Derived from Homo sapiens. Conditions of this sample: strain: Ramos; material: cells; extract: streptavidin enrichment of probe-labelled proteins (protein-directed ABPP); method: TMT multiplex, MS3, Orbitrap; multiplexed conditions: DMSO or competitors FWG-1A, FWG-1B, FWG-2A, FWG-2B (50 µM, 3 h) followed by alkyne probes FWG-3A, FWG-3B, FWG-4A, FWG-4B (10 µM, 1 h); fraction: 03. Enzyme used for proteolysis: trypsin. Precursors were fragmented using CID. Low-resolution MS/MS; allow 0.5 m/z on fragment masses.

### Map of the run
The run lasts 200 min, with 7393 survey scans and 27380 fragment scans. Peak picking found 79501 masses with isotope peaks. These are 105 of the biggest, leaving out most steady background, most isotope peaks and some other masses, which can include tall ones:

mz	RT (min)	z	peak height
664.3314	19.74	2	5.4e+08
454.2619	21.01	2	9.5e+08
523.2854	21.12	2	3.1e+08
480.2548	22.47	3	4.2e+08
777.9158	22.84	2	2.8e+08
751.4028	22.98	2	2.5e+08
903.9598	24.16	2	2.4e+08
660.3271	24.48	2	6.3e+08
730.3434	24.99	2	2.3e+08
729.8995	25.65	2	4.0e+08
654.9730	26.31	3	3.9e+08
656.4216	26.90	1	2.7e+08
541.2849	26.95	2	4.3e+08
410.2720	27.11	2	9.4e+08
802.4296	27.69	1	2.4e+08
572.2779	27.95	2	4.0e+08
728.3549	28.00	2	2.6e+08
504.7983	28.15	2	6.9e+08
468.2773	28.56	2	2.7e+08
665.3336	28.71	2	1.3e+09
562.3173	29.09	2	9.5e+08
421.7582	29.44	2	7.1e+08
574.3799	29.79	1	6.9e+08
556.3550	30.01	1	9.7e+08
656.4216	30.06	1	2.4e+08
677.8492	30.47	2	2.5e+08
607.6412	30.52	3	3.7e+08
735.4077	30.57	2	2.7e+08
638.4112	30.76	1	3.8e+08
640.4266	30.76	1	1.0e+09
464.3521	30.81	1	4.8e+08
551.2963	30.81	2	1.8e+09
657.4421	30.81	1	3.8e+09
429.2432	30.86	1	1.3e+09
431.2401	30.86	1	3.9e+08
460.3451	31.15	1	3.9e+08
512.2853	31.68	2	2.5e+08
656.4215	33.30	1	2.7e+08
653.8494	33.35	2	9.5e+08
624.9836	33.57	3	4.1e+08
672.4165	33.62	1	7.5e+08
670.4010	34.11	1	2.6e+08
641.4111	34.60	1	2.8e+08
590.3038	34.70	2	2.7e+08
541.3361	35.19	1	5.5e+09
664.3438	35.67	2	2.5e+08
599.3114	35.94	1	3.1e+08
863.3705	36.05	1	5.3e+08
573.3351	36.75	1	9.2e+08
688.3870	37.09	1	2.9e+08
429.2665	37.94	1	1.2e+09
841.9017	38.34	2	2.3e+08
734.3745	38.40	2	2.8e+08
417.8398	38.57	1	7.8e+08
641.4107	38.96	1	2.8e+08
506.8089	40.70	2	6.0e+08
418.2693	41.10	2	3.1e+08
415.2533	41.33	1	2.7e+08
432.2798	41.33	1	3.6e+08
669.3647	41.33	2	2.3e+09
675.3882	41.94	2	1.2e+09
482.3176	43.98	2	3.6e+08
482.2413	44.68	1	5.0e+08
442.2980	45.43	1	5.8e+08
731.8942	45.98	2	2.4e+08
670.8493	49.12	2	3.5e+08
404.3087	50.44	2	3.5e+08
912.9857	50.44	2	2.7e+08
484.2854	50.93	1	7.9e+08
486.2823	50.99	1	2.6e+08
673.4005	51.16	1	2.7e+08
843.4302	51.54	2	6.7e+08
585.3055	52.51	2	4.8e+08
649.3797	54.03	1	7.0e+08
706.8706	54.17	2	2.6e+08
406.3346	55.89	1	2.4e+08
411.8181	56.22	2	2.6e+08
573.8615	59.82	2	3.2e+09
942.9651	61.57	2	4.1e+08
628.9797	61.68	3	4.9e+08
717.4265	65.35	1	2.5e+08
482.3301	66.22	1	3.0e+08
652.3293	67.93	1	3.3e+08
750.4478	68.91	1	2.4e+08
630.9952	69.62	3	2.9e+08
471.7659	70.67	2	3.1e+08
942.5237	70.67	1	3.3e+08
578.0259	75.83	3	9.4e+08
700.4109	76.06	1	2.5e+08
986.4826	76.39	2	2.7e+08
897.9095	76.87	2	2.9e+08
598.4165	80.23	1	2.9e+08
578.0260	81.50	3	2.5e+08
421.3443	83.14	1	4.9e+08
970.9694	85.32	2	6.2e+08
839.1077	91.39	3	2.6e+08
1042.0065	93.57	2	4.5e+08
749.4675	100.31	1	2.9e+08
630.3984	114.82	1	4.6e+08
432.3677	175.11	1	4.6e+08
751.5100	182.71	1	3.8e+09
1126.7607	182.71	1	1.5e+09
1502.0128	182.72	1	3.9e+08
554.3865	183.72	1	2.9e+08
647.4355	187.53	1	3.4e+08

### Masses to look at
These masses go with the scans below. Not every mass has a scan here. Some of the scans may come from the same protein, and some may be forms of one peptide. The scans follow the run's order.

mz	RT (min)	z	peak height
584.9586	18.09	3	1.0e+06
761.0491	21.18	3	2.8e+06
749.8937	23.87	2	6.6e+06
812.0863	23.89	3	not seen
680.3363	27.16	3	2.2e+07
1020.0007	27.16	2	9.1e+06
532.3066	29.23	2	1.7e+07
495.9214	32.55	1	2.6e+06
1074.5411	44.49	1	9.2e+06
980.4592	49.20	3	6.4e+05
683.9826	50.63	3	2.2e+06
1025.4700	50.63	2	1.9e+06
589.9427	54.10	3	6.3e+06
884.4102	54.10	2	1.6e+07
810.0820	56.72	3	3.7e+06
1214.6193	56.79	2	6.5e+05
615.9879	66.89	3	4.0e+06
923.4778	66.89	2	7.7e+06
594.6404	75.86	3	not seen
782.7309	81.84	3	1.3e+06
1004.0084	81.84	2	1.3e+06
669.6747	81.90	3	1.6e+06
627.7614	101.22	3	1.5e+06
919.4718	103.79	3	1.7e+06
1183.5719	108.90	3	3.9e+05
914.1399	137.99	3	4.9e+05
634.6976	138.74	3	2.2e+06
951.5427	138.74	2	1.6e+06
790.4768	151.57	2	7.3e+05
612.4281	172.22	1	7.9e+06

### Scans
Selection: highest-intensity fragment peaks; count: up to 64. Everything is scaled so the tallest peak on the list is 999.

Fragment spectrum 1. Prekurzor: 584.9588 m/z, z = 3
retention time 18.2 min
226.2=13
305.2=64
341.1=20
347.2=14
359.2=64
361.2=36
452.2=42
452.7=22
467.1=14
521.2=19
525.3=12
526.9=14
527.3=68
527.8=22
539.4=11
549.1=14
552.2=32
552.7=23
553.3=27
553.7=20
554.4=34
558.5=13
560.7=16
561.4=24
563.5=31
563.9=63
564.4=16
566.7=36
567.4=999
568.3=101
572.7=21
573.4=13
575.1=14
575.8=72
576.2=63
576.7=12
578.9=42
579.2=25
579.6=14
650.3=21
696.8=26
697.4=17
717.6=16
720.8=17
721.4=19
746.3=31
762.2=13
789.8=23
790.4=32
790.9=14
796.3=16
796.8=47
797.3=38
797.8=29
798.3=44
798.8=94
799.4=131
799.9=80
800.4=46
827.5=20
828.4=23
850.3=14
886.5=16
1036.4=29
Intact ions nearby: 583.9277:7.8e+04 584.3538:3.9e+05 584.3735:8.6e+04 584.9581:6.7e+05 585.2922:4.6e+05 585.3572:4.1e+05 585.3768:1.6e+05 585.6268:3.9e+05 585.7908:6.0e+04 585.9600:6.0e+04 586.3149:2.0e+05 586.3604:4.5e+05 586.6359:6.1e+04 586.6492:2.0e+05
Ion assignments: 361.2 [y3], 561.4 [y5], 359.2 [y6 2+], 552.2 [y10 2+], 650.3 [b3], 1036.4 [b7], 746.3 [b11 2+], 789.8 [b12 2+]
What it could be: {"(tmtpro)-GC(cam)QAEADRAEVSR": 0.85}
Source protein: RRP12-like protein (RRP12, Q5JTH9)

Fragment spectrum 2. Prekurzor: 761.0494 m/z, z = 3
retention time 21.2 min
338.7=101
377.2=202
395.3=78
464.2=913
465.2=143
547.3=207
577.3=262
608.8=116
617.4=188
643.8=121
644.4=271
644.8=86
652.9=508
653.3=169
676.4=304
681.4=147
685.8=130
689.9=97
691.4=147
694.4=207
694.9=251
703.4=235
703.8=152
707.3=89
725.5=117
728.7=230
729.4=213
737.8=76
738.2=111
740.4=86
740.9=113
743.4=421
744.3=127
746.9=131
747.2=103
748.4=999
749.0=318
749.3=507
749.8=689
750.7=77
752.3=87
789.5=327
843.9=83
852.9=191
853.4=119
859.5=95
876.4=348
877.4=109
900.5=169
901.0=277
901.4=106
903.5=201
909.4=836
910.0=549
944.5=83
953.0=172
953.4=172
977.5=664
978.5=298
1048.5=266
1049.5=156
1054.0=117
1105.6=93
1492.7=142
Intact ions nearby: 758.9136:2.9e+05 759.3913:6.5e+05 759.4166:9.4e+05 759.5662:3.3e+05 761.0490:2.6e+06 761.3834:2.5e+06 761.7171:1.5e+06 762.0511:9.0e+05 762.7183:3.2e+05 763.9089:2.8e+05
Ion assignments: 377.2 [y3], 464.2 [y4], 577.3 [y5], 691.4 [y6], 748.4 [y7], 876.4 [y8], 977.5 [y9], 1048.5 [y10], 689.9 [y13 2+], 1492.7 [y14], 746.9 [y14 2+], 547.3 [b2], 676.4 [b3], 338.7 [b3 2+], 789.5 [b4], 395.3 [b4 2+], 903.5 [b5], 1105.6 [b7], 617.4 [b8 2+], 652.9 [b9 2+], 703.4 [b10 2+], 852.9 [b13 2+], 909.4 [b14 2+], 953.0 [b15 2+], 1054.0 [b17 2+], 737.8 [y14-H2O 2+], 643.8 [b9-H2O 2+], 694.4 [b10-H2O 2+], 900.5 [b14-H2O 2+], 465.2 [y4 isotope], 877.4 [y8 isotope], 978.5 [y9 isotope], 1049.5 [y10 isotope]
What it could be: {"NK(tmtpro)EINSDQATQGNISSDR": 0.99}
Source protein: Sister chromatid cohesion protein PDS5 homolog A (PDS5A, Q29RF7)

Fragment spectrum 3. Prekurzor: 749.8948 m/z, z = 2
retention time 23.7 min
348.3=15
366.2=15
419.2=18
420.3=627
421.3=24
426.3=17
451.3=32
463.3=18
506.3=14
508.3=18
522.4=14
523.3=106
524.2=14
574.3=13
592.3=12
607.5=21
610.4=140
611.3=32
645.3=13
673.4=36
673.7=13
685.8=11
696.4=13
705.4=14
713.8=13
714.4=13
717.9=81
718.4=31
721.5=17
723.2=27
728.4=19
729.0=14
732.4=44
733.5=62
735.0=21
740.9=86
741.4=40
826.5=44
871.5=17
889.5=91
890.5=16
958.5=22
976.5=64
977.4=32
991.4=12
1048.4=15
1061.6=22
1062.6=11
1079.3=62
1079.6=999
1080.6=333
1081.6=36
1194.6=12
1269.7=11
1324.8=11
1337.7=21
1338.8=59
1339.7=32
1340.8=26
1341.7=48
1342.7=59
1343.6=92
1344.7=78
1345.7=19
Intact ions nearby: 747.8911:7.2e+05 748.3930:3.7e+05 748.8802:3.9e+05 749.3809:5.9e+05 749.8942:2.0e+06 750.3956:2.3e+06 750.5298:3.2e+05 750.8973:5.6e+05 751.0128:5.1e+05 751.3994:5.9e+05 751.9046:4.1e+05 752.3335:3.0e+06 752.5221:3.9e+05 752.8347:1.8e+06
Ion assignments: 426.3 [y4], 523.3 [y5], 610.4 [y6], 826.5 [y8], 1079.6 [y11], 420.3 [b1], 673.4 [b4], 889.5 [b6], 976.5 [b7], 1061.6 [y11-H2O], 958.5 [b7-H2O], 732.4 [a5], 740.9 [precursor-H2O 2+], 421.3 [b1 isotope], 524.2 [y5 isotope], 611.3 [y6 isotope], 890.5 [b6 isotope], 977.4 [b7 isotope], 1080.6 [y11 isotope]
What it could be: {"(tmtpro)-DPGVSESPPPGR": 0.99}
Source protein: Pro-interleukin-16 (IL16, Q14005)

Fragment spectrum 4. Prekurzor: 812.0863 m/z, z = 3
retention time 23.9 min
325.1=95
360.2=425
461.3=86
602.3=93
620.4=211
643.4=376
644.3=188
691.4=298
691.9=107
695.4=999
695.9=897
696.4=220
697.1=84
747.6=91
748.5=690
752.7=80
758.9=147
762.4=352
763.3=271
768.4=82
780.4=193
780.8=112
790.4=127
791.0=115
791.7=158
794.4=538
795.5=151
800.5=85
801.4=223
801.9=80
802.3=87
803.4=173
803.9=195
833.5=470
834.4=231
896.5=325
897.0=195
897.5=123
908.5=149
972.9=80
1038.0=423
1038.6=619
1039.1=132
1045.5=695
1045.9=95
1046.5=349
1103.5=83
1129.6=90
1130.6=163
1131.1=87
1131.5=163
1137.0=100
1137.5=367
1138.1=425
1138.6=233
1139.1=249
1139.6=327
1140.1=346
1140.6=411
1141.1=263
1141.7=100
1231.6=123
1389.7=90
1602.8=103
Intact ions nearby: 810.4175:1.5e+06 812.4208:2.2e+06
Ion assignments: no assignments
What it could be: no confident match

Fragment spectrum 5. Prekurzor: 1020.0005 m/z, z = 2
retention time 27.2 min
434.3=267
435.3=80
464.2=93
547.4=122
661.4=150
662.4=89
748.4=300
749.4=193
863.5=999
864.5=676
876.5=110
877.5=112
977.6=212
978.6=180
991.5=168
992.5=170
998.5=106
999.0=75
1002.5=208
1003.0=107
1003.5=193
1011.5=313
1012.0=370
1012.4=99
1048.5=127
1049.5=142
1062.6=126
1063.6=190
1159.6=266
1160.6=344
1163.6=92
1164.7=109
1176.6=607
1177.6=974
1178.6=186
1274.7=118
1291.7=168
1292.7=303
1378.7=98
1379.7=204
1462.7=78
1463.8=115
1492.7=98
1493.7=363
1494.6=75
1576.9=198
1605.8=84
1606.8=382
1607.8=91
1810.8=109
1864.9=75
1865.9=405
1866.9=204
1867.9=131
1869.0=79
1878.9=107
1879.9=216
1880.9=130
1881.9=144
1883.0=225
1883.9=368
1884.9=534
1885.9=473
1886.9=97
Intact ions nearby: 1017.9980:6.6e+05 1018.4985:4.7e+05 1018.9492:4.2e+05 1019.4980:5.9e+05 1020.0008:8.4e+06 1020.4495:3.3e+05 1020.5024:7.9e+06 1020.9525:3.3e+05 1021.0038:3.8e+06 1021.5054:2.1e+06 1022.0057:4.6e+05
Compared with scan 2, this peptide measures about 242.14 Da lighter. Recurring here: that scan's y4, y8, y9, y10 and y14. Shifted by that mass: that scan's b3 to 434.3 (b1 here), b4 to 547.4 (b2 here), b5 to 661.4 (b3 here), b7 to 863.5 (b5 here).
Ion assignments: 464.2 [y4], 876.5 [y8], 977.6 [y9], 1048.5 [y10], 1176.6 [y11], 1378.7 [y13], 1492.7 [y14], 1605.8 [y15], 434.3 [b1], 547.4 [b2], 661.4 [b3], 863.5 [b5], 991.5 [b6], 1062.6 [b7], 1163.6 [b8], 1462.7 [b11], 1864.9 [b15], 1159.6 [y11-NH3], 748.4 [y7 or b4], 1274.7 [b9-NH3 or y12-NH3], 1291.7 [b9 or y12], 435.3 [b1 isotope], 864.5 [b5 isotope]
What it could be: {"(tmtpro)-EINSDQATQGNISSDR": 0.99}
Source protein: Sister chromatid cohesion protein PDS5 homolog A (PDS5A, Q29RF7)

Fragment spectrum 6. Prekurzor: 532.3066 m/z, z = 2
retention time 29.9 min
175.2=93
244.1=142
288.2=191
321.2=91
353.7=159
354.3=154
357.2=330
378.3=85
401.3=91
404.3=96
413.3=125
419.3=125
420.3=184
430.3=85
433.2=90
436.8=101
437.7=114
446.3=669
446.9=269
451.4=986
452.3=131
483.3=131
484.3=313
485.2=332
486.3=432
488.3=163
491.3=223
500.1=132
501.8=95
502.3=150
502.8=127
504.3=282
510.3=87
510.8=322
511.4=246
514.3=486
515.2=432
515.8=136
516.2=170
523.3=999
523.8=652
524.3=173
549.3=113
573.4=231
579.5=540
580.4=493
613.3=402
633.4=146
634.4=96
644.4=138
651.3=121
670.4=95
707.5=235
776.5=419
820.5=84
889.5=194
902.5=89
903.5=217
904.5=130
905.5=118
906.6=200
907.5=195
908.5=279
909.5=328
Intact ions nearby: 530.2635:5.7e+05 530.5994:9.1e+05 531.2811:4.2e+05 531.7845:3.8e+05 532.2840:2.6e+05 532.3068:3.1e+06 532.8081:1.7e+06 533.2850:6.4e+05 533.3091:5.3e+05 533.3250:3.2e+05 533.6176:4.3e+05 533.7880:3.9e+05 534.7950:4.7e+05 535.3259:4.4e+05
Ion assignments: no assignments
What it could be: unknown

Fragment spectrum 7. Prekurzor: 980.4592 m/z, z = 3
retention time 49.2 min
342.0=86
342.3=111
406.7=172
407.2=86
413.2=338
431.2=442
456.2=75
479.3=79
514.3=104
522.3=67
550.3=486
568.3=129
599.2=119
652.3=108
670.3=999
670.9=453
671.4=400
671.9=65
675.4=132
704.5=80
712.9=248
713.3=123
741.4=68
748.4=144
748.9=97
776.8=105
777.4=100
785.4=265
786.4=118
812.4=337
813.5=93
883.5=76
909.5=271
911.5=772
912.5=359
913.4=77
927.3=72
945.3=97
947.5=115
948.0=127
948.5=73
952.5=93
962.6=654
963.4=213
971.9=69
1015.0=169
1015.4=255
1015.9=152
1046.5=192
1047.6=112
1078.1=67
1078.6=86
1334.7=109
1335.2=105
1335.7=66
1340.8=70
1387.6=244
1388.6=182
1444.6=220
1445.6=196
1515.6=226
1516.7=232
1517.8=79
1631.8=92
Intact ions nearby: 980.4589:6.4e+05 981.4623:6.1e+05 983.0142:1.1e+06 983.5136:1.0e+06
Ion assignments: 785.4 [y7], 945.3 [y8], 1046.5 [y9], 1387.6 [y12], 1444.6 [y13], 1515.6 [y14], 1015.4 [y19 2+], 675.4 [b4], 812.4 [b5], 406.7 [b5 2+], 911.5 [b6], 456.2 [b6 2+], 712.9 [b11 2+], 748.4 [b12 2+], 776.8 [b13 2+], 947.5 [b16 2+], 1078.1 [b18 2+], 1334.7 [b23 2+], 670.3 [y6-H2O], 927.3 [y8-H2O], 883.5 [a6], 786.4 [y7 isotope], 813.5 [b5 isotope], 912.5 [b6 isotope], 1047.6 [y9 isotope], 1388.6 [y12 isotope], 1445.6 [y13 isotope], 1516.7 [y14 isotope]
What it could be: {"(tmtpro)-ESPGHVPSTLDAGPEDTC(cam)PSAEEPR": 0.90}
Source protein: PAS domain-containing serine/threonine-protein kinase (PASK, Q96RG2)

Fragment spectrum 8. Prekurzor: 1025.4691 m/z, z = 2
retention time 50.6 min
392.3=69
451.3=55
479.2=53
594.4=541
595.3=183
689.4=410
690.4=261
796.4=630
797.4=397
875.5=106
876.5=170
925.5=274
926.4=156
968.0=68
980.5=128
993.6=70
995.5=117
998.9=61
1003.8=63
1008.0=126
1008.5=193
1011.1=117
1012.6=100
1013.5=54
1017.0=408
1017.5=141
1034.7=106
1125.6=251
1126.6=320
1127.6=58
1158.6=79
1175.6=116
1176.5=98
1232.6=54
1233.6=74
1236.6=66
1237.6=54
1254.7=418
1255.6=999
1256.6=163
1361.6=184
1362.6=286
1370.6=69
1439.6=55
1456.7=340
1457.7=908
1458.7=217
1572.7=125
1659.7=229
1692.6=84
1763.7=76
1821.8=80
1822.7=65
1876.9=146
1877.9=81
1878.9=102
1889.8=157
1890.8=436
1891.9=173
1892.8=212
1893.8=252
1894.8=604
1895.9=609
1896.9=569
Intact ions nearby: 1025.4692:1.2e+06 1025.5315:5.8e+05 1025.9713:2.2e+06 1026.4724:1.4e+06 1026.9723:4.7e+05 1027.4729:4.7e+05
Ion assignments: 689.4 [y6], 875.5 [y8], 1125.6 [y10], 1254.7 [y11], 1456.7 [y13], 392.3 [b1], 479.2 [b2], 594.4 [b3], 796.4 [b5], 925.5 [b6], 1012.6 [b7], 1175.6 [b8], 1232.6 [b9], 1361.6 [b10], 1236.6 [y11-H2O], 1439.6 [y13-NH3], 995.5 [b7-NH3], 1158.6 [b8-NH3], 451.3 [a2], 595.3 [b3 isotope], 797.4 [b5 isotope], 926.4 [b6 isotope], 1013.5 [b7 isotope], 1176.5 [b8 isotope]
What it could be: {"(tmtpro)-SSDSDESYGEGC(cam)IALR": 0.99}
Source protein: Phosphatidylinositol 3,4,5-trisphosphate 5-phosphatase 1 (INPP5D, Q92835)

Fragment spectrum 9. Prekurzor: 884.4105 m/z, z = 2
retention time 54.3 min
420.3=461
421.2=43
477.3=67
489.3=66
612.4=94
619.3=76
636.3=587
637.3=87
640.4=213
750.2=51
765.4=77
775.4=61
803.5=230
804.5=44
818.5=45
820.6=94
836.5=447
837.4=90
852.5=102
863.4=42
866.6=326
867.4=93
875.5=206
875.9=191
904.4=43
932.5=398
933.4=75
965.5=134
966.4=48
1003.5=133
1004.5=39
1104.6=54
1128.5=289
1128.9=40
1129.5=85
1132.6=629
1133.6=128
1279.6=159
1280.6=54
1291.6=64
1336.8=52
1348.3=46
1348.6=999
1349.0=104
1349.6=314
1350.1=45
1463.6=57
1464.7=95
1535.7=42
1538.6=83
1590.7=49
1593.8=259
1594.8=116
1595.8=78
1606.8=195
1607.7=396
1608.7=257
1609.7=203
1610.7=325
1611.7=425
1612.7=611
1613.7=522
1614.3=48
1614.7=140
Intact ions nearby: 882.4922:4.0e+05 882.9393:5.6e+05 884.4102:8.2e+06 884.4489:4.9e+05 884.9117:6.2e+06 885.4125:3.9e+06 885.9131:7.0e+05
Ion assignments: 489.3 [y4], 636.3 [y5], 765.4 [y6], 836.5 [y7], 965.5 [y8], 1128.5 [y9], 1291.6 [y10], 1348.6 [y11], 420.3 [b1], 477.3 [b2], 640.4 [b3], 803.5 [b4], 932.5 [b5], 1003.5 [b6], 1132.6 [b7], 1279.6 [b8], 1336.8 [b9], 1464.7 [b10], 1593.8 [b11], 619.3 [y5-NH3], 818.5 [y7-H2O], 612.4 [a3], 775.4 [a4], 904.4 [a5], 1104.6 [a7], 875.5 [precursor-H2O 2+], 421.2 [b1 isotope], 637.3 [y5 isotope], 804.5 [b4 isotope], 837.4 [y7 isotope], 933.4 [b5 isotope], 966.4 [y8 isotope], 1004.5 [b6 isotope], 1133.6 [b7 isotope], 1280.6 [b8 isotope], 1594.8 [b11 isotope]
What it could be: {"(tmtpro)-DGYYEAEFGQER": 0.99}
Source protein: Proto-oncogene c-Rel (REL, Q04864)

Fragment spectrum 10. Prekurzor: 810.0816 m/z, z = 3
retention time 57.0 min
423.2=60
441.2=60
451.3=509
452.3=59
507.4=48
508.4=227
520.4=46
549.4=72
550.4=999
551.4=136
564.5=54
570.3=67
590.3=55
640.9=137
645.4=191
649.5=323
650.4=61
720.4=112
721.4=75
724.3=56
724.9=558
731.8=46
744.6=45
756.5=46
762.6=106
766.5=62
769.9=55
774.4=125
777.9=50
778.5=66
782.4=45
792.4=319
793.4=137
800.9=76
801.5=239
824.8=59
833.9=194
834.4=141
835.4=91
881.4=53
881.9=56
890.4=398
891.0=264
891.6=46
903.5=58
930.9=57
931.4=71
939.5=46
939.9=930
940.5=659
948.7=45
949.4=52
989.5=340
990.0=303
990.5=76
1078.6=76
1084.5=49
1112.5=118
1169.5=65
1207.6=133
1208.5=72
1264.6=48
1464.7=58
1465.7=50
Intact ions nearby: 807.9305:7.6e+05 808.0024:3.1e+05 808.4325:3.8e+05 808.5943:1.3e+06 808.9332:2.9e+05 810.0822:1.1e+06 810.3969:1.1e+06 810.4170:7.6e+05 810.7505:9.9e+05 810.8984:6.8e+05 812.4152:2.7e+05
Ion assignments: 451.3 [y1], 550.4 [y2], 649.5 [y3], 762.6 [y4], 948.7 [y6], 520.4 [b2], 949.4 [b6], 1078.6 [b7], 1207.6 [b8], 1264.6 [b9], 833.9 [b13 2+], 939.9 [b15 2+], 989.5 [b16 2+], 744.6 [y4-H2O], 930.9 [b15-H2O 2+], 890.4 [b14 2+ or y14 2+], 452.3 [y1 isotope], 551.4 [y2 isotope], 650.4 [y3 isotope], 1208.5 [b8 isotope]
What it could be: {"(tmtpro)-SQEGENEEGSEGELVVK(tmtpro)": 0.99}
Source protein: Phosphatidylinositol 3,4,5-trisphosphate 5-phosphatase 1 (INPP5D, Q92835)

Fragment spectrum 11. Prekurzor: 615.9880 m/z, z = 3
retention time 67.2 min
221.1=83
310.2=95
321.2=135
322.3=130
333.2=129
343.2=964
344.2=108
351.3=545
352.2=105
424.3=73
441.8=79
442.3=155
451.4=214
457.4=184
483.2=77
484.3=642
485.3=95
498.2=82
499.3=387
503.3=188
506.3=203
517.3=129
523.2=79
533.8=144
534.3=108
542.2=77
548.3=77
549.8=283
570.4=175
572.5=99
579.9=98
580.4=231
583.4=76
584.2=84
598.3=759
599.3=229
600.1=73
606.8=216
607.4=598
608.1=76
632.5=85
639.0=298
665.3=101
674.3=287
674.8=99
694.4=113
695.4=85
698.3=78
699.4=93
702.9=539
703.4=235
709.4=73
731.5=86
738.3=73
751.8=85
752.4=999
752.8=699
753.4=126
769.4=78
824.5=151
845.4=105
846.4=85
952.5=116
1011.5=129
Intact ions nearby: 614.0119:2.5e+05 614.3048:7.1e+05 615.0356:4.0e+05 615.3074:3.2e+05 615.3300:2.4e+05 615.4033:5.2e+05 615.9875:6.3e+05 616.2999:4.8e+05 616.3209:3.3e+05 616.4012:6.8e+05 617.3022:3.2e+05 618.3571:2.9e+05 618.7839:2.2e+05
Ion assignments: 343.2 [y3], 442.3 [y4], 499.3 [y5], 570.4 [y6], 699.4 [y7], 608.1 [y12 2+], 517.3 [b2], 632.5 [b3], 731.5 [b4], 639.0 [b9 2+], 674.3 [b10 2+], 702.9 [b11 2+], 752.4 [b12 2+], 424.3 [y4-H2O], 665.3 [y13 2+ or b10-H2O 2+]
What it could be: {"(tmtpro)-LVDVDGDEEAGVPAR": 0.99}
Source protein: Isoform 3 of RasGAP-activating-like protein 1 (RASAL1, O95294-3)

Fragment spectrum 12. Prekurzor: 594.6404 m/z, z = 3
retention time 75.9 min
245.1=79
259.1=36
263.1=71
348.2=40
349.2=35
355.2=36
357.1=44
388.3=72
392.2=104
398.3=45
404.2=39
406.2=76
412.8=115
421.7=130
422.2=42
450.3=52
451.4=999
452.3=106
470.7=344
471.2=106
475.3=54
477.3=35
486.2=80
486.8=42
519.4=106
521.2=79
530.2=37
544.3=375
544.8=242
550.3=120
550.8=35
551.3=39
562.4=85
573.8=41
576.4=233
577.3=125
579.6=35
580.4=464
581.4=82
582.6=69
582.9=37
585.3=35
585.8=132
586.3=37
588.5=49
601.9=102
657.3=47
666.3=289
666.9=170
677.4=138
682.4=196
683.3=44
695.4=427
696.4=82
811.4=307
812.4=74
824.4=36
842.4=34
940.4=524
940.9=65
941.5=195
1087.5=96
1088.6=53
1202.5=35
Ion assignments: 451.4 [y1], 580.4 [y2], 695.4 [y3], 348.2 [y3 2+], 842.4 [y4], 421.7 [y4 2+], 486.2 [y5 2+], 550.8 [y6 2+], 519.4 [b2], 682.4 [b3], 811.4 [b4], 406.2 [b4 2+], 940.4 [b5], 470.7 [b5 2+], 1087.5 [b6], 544.3 [b6 2+], 1202.5 [b7], 601.9 [b7 2+], 666.3 [b8 2+], 562.4 [y2-H2O], 677.4 [y3-H2O], 824.4 [y4-H2O], 412.8 [y4-H2O 2+], 477.3 [y5-H2O 2+], 657.3 [b8-H2O 2+], 392.2 [a1], 452.3 [y1 isotope], 581.4 [y2 isotope], 683.3 [b3 isotope], 696.4 [y3 isotope], 812.4 [b4 isotope], 1088.6 [b6 isotope]
What it could be: {"(tmtpro)-DVYEEFDEK(tmtpro)": 0.99}
Source protein: DNA polymerase alpha catalytic subunit (POLA1, P09884)

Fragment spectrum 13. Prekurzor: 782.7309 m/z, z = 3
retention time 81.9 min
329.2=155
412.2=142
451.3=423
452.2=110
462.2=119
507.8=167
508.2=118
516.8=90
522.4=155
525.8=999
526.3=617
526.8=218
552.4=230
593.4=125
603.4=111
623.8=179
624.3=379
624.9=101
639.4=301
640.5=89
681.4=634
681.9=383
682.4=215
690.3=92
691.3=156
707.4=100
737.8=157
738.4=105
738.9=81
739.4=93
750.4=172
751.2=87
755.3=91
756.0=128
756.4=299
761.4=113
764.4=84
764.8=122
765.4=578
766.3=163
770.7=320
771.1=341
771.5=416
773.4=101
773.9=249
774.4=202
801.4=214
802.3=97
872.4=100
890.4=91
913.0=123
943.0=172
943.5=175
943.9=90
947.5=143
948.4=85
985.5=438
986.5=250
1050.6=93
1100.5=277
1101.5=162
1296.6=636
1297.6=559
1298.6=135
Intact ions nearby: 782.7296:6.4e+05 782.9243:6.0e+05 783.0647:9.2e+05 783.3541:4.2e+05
Ion assignments: 451.3 [y1], 552.4 [y2], 639.4 [y3], 1050.6 [y7], 525.8 [y7 2+], 624.3 [y9 2+], 681.4 [y10 2+], 737.8 [y11 2+], 943.0 [y15 2+], 462.2 [b5], 801.4 [b8], 872.4 [b9], 985.5 [b10], 1100.5 [b11], 1296.6 [b13], 761.4 [b15 2+], 773.4 [y12 2+ or a8], 452.2 [y1 isotope], 640.5 [y3 isotope], 802.3 [b8 isotope], 986.5 [b10 isotope], 1101.5 [b11 isotope], 1297.6 [b13 isotope]
What it could be: {"M(ox)GGEAPELALDPVPQDASTK(tmtpro)": 0.90}
Source protein: Apoptosis regulator BAX (BAX, Q07812)

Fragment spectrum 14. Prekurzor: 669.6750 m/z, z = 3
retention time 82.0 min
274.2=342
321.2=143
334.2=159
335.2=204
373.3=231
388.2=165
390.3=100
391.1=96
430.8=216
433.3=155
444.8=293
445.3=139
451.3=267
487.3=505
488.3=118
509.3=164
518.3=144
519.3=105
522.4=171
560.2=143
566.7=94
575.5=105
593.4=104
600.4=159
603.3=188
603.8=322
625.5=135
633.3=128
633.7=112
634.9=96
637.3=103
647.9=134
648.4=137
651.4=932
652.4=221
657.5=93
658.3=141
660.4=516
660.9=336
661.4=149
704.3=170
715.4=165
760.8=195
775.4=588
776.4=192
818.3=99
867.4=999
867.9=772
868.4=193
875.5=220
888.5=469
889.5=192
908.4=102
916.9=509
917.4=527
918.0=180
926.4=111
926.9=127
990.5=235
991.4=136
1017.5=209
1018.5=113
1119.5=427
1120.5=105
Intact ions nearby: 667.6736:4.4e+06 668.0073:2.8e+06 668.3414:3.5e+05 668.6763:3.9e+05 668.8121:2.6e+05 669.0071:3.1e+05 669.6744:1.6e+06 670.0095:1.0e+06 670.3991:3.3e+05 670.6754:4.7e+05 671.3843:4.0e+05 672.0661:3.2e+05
Ion assignments: 274.2 [y2], 373.3 [y3], 487.3 [y4], 600.4 [y5], 715.4 [y6], 875.5 [y7], 990.5 [y8], 1119.5 [y9], 560.2 [y9 2+], 433.3 [b1], 660.4 [b3], 775.4 [b4], 888.5 [b5], 1017.5 [b6], 566.7 [b7 2+], 704.3 [b9 2+], 760.8 [b10 2+], 867.4 [b12 2+], 917.4 [b13 2+], 488.3 [y4 isotope], 776.4 [b4 isotope], 889.5 [b5 isotope], 991.4 [y8 isotope], 1018.5 [b6 isotope], 1120.5 [y9 isotope]
What it could be: {"(tmtpro)-QLNDIEDC(cam)DLNVVR": 0.99}
Source protein: Proto-oncogene c-Rel (REL, Q04864)

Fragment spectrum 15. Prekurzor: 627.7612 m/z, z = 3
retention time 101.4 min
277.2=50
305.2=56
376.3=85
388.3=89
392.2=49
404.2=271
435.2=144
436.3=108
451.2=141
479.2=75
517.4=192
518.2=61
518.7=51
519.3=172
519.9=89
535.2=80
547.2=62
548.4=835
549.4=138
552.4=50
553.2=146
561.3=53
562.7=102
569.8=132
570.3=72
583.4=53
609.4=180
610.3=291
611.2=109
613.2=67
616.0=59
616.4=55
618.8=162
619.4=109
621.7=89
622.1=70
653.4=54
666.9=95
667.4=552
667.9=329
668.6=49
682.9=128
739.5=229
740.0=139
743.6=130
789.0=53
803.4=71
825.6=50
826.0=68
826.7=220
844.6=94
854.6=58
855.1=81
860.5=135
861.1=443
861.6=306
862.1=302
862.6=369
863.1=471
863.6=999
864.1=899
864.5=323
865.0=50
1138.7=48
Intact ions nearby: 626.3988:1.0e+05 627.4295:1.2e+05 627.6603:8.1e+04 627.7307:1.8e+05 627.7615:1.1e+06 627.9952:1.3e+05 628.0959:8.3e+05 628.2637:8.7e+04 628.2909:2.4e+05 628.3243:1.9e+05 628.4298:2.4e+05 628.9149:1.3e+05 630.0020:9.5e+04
Ion assignments: 451.2 [y1], 548.4 [y2], 519.3 [y4 2+], 1138.7 [y5], 569.8 [y5 2+], 682.9 [y7 2+], 739.5 [y8 2+], 404.2 [b1], 517.4 [b2], 743.6 [b4], 844.6 [b5], 667.4 [b7 2+], 376.3 [a1], 549.4 [y2 isotope]
What it could be: {"(tmtpro)-VLLLTGK(tmtpro)PK(tmtpro)": 0.99}
Source protein: Sister chromatid cohesion protein PDS5 homolog A (PDS5A, Q29RF7)

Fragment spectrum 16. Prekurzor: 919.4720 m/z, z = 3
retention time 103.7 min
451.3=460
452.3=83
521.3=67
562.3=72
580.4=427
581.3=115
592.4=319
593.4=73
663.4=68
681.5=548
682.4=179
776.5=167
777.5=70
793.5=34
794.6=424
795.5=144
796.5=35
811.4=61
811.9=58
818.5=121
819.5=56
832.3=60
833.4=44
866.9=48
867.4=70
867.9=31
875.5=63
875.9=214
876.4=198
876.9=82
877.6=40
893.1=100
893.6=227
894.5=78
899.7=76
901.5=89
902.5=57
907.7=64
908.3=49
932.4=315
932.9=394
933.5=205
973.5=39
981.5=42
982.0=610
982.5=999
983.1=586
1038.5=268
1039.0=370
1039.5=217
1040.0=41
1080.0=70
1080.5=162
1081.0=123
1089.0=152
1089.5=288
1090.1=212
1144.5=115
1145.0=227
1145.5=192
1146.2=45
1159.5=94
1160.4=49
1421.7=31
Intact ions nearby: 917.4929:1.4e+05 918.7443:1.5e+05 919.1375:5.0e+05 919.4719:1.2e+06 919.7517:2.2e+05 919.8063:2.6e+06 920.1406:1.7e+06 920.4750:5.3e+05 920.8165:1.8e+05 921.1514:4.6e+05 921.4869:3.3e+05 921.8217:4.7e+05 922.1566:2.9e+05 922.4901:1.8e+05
Ion assignments: 451.3 [y1], 580.4 [y2], 681.5 [y3], 794.6 [y4], 893.6 [y5], 521.3 [b2], 592.4 [b3], 818.5 [b5], 1421.7 [b10], 811.4 [b12 2+], 875.9 [b13 2+], 932.4 [b14 2+], 982.0 [b15 2+], 1038.5 [b16 2+], 1089.5 [b17 2+], 562.3 [y2-H2O], 663.4 [y3-H2O], 901.5 [b6-H2O], 1145.5 [b8-H2O], 866.9 [b13-H2O 2+], 1080.0 [b17-H2O 2+], 1144.5 [b18-H2O 2+], 452.3 [y1 isotope], 581.3 [y2 isotope], 593.4 [b3 isotope], 682.4 [y3 isotope], 795.5 [y4 isotope], 819.5 [b5 isotope], 894.5 [y5 isotope], 902.5 [b6-H2O isotope]
What it could be: {"(tmtpro)-SEAPETPM(ox)EEEAELVLTEK(tmtpro)": 0.99}
Source protein: RRP12-like protein (RRP12, Q5JTH9)

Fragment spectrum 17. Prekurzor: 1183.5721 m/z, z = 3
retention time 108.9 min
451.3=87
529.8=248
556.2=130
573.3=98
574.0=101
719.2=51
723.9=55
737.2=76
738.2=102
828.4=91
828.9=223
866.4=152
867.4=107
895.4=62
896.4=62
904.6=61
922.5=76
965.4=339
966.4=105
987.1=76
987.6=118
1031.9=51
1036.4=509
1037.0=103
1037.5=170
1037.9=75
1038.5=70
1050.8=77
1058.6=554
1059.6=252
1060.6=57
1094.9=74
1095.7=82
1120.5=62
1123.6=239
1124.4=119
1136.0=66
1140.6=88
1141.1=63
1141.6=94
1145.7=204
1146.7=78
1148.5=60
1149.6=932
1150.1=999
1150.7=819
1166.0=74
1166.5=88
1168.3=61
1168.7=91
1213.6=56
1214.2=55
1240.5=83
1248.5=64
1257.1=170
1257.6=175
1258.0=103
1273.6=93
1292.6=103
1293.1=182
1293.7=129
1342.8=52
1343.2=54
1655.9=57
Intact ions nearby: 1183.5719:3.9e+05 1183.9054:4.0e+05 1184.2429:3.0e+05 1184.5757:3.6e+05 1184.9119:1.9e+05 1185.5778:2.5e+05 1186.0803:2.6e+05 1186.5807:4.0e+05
Ion assignments: 451.3 [y1], 904.6 [y5], 1058.6 [y7], 529.8 [y7 2+], 1145.7 [y8], 573.3 [y8 2+], 1273.6 [y10], 1655.9 [y14], 828.4 [y14 2+], 922.5 [y16 2+], 1037.0 [y18 2+], 1150.1 [y20 2+], 1213.6 [y21 2+], 1257.6 [y22 2+], 1293.1 [y23 2+], 866.4 [b7], 965.4 [b8], 1123.6 [b10], 1140.6 [y20-H2O 2+], 556.2 [b5-H2O], 719.2 [b6-H2O], 867.4 [b7 isotope], 966.4 [b8 isotope], 1059.6 [y7 isotope], 1124.4 [b10 isotope], 1146.7 [y8 isotope]
What it could be: {"(ac)-VDSTEYEVASQPEVETSPLGDGASPGPEQVK(tmtpro)": 0.99}
Source protein: Y+L amino acid transporter 1 (SLC7A7, Q9UM01)

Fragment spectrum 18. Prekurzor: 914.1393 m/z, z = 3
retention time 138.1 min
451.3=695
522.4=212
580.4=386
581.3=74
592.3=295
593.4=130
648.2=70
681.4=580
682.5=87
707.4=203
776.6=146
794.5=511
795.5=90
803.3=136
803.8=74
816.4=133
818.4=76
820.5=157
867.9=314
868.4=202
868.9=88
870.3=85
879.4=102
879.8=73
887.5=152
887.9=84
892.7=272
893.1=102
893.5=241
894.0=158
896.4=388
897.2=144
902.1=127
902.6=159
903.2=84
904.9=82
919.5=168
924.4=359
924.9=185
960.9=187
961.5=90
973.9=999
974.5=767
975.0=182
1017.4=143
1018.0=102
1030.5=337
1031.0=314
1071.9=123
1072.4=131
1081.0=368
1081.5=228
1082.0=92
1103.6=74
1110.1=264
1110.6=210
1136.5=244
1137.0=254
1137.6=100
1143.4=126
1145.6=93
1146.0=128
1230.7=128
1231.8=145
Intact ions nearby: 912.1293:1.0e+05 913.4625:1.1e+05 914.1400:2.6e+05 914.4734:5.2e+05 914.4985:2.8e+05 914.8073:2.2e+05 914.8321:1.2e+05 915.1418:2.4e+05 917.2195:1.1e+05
Compared with scan 16, the neutral mass is about 16.00 Da lighter. Recurring here: that scan's b3, b5, y1, y2, y3 and y4. Shifted by that mass, divided by the ion's charge: scan 16's b12 2+ to 803.3, b13 2+ to 867.9, b14 2+ to 924.4, b15 2+ to 973.9, b16 2+ to 1030.5.
Ion assignments: 451.3 [y1], 580.4 [y2], 681.4 [y3], 794.5 [y4], 1110.6 [y17 2+], 592.3 [b3], 818.4 [b5], 919.5 [b6], 803.3 [b12 2+], 867.9 [b13 2+], 924.4 [b14 2+], 973.9 [b15 2+], 1030.5 [b16 2+], 1081.0 [b17 2+], 1146.0 [b18 2+], 581.3 [y2 isotope], 593.4 [b3 isotope], 682.5 [y3 isotope], 795.5 [y4 isotope]
What it could be: {"(tmtpro)-SEAPETPMEEEAELVLTEK(tmtpro)": 0.99}
Source protein: RRP12-like protein (RRP12, Q5JTH9)

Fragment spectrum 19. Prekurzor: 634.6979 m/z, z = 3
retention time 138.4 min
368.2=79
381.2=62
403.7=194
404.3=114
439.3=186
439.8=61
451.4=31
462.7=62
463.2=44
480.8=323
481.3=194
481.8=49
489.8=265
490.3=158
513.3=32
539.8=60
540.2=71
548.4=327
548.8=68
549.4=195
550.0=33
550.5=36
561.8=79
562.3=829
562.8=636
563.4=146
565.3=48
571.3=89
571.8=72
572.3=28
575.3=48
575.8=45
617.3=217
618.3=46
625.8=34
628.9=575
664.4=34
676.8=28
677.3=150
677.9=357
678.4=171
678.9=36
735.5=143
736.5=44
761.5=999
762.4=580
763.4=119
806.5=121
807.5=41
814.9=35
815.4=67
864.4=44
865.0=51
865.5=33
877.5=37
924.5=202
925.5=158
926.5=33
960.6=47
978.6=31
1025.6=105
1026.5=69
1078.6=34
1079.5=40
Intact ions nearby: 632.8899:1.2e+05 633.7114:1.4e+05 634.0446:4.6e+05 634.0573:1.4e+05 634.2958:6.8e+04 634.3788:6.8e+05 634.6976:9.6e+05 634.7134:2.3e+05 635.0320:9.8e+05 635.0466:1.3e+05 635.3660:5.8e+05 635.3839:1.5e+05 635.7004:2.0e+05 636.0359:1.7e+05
Ion assignments: 664.4 [y5], 761.5 [y6], 381.2 [y6 2+], 924.5 [y7], 462.7 [y7 2+], 1025.6 [y8], 513.3 [y8 2+], 548.8 [y9 2+], 565.3 [b2], 735.5 [b4], 806.5 [b5], 403.7 [b5 2+], 877.5 [b6], 439.3 [b6 2+], 978.6 [b7], 489.8 [b7 2+], 571.3 [b8 2+], 960.6 [b7-H2O], 480.8 [b7-H2O 2+], 562.3 [b8-H2O 2+], 628.9 [precursor-H2O 3+], 736.5 [b4 isotope], 762.4 [y6 isotope], 807.5 [b5 isotope], 1026.5 [y8 isotope]
What it could be: {"(tmtpro)-IFAVAATYPYQVVR": 0.99}
Source protein: Solute carrier family 25 member 32 (SLC25A32, Q9H2D1)

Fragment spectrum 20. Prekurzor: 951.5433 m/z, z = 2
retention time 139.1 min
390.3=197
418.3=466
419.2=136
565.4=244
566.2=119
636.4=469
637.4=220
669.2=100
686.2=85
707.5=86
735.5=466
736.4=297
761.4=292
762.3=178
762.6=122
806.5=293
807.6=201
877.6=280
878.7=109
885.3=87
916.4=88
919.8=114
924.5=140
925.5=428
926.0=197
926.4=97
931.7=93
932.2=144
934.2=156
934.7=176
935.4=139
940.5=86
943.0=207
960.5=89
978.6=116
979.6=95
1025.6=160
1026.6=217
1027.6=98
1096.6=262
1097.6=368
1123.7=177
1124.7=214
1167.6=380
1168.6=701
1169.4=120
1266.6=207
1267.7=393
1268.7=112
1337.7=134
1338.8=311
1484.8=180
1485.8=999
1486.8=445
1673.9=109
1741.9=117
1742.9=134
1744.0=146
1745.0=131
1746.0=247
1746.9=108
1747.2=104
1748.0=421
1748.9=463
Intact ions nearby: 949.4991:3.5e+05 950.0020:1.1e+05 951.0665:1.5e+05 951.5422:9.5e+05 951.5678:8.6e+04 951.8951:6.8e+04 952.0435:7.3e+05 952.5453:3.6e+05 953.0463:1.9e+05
Same neutral mass as scan 19, at another charge. Recurring here: that scan's b2, b4, b5, b6, b7, y6, y7 and y8.
Ion assignments: 761.4 [y6], 924.5 [y7], 1025.6 [y8], 1096.6 [y9], 1167.6 [y10], 1266.6 [y11], 1337.7 [y12], 1484.8 [y13], 418.3 [b1], 565.4 [b2], 636.4 [b3], 735.5 [b4], 806.5 [b5], 877.6 [b6], 978.6 [b7], 960.5 [b7-H2O], 1123.7 [b8-H2O], 390.3 [a1], 707.5 [a4], 419.2 [b1 isotope], 637.4 [b3 isotope], 762.3 [y6 isotope], 878.7 [b6 isotope]
What it could be: {"(tmtpro)-IFAVAATYPYQVVR": 0.99}
Source protein: Solute carrier family 25 member 32 (SLC25A32, Q9H2D1)

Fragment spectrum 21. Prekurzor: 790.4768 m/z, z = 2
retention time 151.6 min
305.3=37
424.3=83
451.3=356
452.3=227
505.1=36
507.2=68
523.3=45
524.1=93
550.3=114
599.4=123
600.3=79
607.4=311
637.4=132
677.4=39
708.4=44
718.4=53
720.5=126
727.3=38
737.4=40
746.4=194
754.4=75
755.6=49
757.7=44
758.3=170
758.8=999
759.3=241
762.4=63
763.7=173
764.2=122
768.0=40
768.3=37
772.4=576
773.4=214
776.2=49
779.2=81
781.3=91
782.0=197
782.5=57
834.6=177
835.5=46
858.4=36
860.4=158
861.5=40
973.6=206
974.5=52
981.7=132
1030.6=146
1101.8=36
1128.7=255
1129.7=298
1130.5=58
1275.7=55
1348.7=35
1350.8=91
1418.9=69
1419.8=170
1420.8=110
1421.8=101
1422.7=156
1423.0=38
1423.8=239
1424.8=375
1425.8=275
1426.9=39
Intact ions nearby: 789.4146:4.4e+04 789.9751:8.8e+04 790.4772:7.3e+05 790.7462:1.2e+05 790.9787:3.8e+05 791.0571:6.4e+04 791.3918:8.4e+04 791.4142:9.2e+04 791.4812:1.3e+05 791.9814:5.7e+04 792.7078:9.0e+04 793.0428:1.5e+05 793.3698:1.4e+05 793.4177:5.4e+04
Ion assignments: 451.3 [y1], 550.3 [y2], 607.4 [y3], 720.5 [y4], 834.6 [y5], 981.7 [y6], 1128.7 [y7], 452.3 [b1], 599.4 [b2], 746.4 [b3], 860.4 [b4], 973.6 [b5], 1030.6 [b6], 1129.7 [b7], 424.3 [a1], 718.4 [a3], 781.3 [precursor-H2O 2+], 835.5 [y5 isotope], 861.5 [b4 isotope], 974.5 [b5 isotope], 1130.5 [b7 isotope]
What it could be: {"(tmtpro)-FFFNLGVK(tmtpro)": 0.99}
Source protein: OTU domain-containing protein 4 (OTUD4, Q01804)

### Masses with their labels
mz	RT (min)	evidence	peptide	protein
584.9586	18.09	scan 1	(tmtpro)-GC(cam)QAEADRAEVSR	RRP12
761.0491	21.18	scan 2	NK(tmtpro)EINSDQATQGNISSDR	PDS5A
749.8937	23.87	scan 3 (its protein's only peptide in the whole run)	(tmtpro)-DPGVSESPPPGR	IL16 (rests on one peptide)
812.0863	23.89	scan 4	no label	-
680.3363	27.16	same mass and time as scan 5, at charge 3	(tmtpro)-EINSDQATQGNISSDR	PDS5A
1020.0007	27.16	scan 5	(tmtpro)-EINSDQATQGNISSDR	PDS5A
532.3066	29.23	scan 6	no label	-
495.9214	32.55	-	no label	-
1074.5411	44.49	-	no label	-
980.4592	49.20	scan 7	(tmtpro)-ESPGHVPSTLDAGPEDTC(cam)PSAEEPR	PASK
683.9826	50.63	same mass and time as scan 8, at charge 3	(tmtpro)-SSDSDESYGEGC(cam)IALR	INPP5D
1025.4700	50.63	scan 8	(tmtpro)-SSDSDESYGEGC(cam)IALR	INPP5D
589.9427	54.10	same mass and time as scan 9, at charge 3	(tmtpro)-DGYYEAEFGQER	REL
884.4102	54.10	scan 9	(tmtpro)-DGYYEAEFGQER	REL
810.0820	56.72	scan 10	(tmtpro)-SQEGENEEGSEGELVVK(tmtpro)	INPP5D
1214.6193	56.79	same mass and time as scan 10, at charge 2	(tmtpro)-SQEGENEEGSEGELVVK(tmtpro)	INPP5D
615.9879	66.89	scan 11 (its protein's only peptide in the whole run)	(tmtpro)-LVDVDGDEEAGVPAR	RASAL1 (rests on one peptide)
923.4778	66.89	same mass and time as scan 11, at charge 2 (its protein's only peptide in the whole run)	(tmtpro)-LVDVDGDEEAGVPAR	RASAL1 (rests on one peptide)
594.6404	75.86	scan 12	(tmtpro)-DVYEEFDEK(tmtpro)	POLA1
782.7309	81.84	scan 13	M(ox)GGEAPELALDPVPQDASTK(tmtpro)	BAX
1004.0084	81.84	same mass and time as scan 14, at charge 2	(tmtpro)-QLNDIEDC(cam)DLNVVR	REL
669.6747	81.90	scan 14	(tmtpro)-QLNDIEDC(cam)DLNVVR	REL
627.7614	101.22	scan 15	(tmtpro)-VLLLTGK(tmtpro)PK(tmtpro)	PDS5A
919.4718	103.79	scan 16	(tmtpro)-SEAPETPM(ox)EEEAELVLTEK(tmtpro)	RRP12
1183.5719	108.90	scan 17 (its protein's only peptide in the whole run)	(ac)-VDSTEYEVASQPEVETSPLGDGASPGPEQVK(tmtpro)	SLC7A7 (rests on one peptide)
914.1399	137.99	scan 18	(tmtpro)-SEAPETPMEEEAELVLTEK(tmtpro)	RRP12
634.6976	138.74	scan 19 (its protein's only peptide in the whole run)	(tmtpro)-IFAVAATYPYQVVR	SLC25A32 (rests on one peptide)
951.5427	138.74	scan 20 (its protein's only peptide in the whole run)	(tmtpro)-IFAVAATYPYQVVR	SLC25A32 (rests on one peptide)
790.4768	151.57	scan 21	(tmtpro)-FFFNLGVK(tmtpro)	OTUD4
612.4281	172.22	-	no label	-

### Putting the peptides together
- Scans 1, 16 and 18: 2 peptides of RRP12-like protein (RRP12, Q5JTH9). These scans cover residues 72-90 and 672-684 of its 1297 residues.
- Scans 2, 5 and 15: 3 peptides of Sister chromatid cohesion protein PDS5 homolog A (PDS5A, Q29RF7). These scans cover residues 1128-1136 and 1218-1235 of its 1337 residues.
- Scans 8 and 10: 2 peptides of Phosphatidylinositol 3,4,5-trisphosphate 5-phosphatase 1 (INPP5D, Q92835). These scans cover residues 763-779 and 808-823 of its 1189 residues.
- Scans 9 and 14: 2 peptides of Proto-oncogene c-Rel (REL, Q04864). These scans cover residues 86-97 and 136-149 of its 619 residues.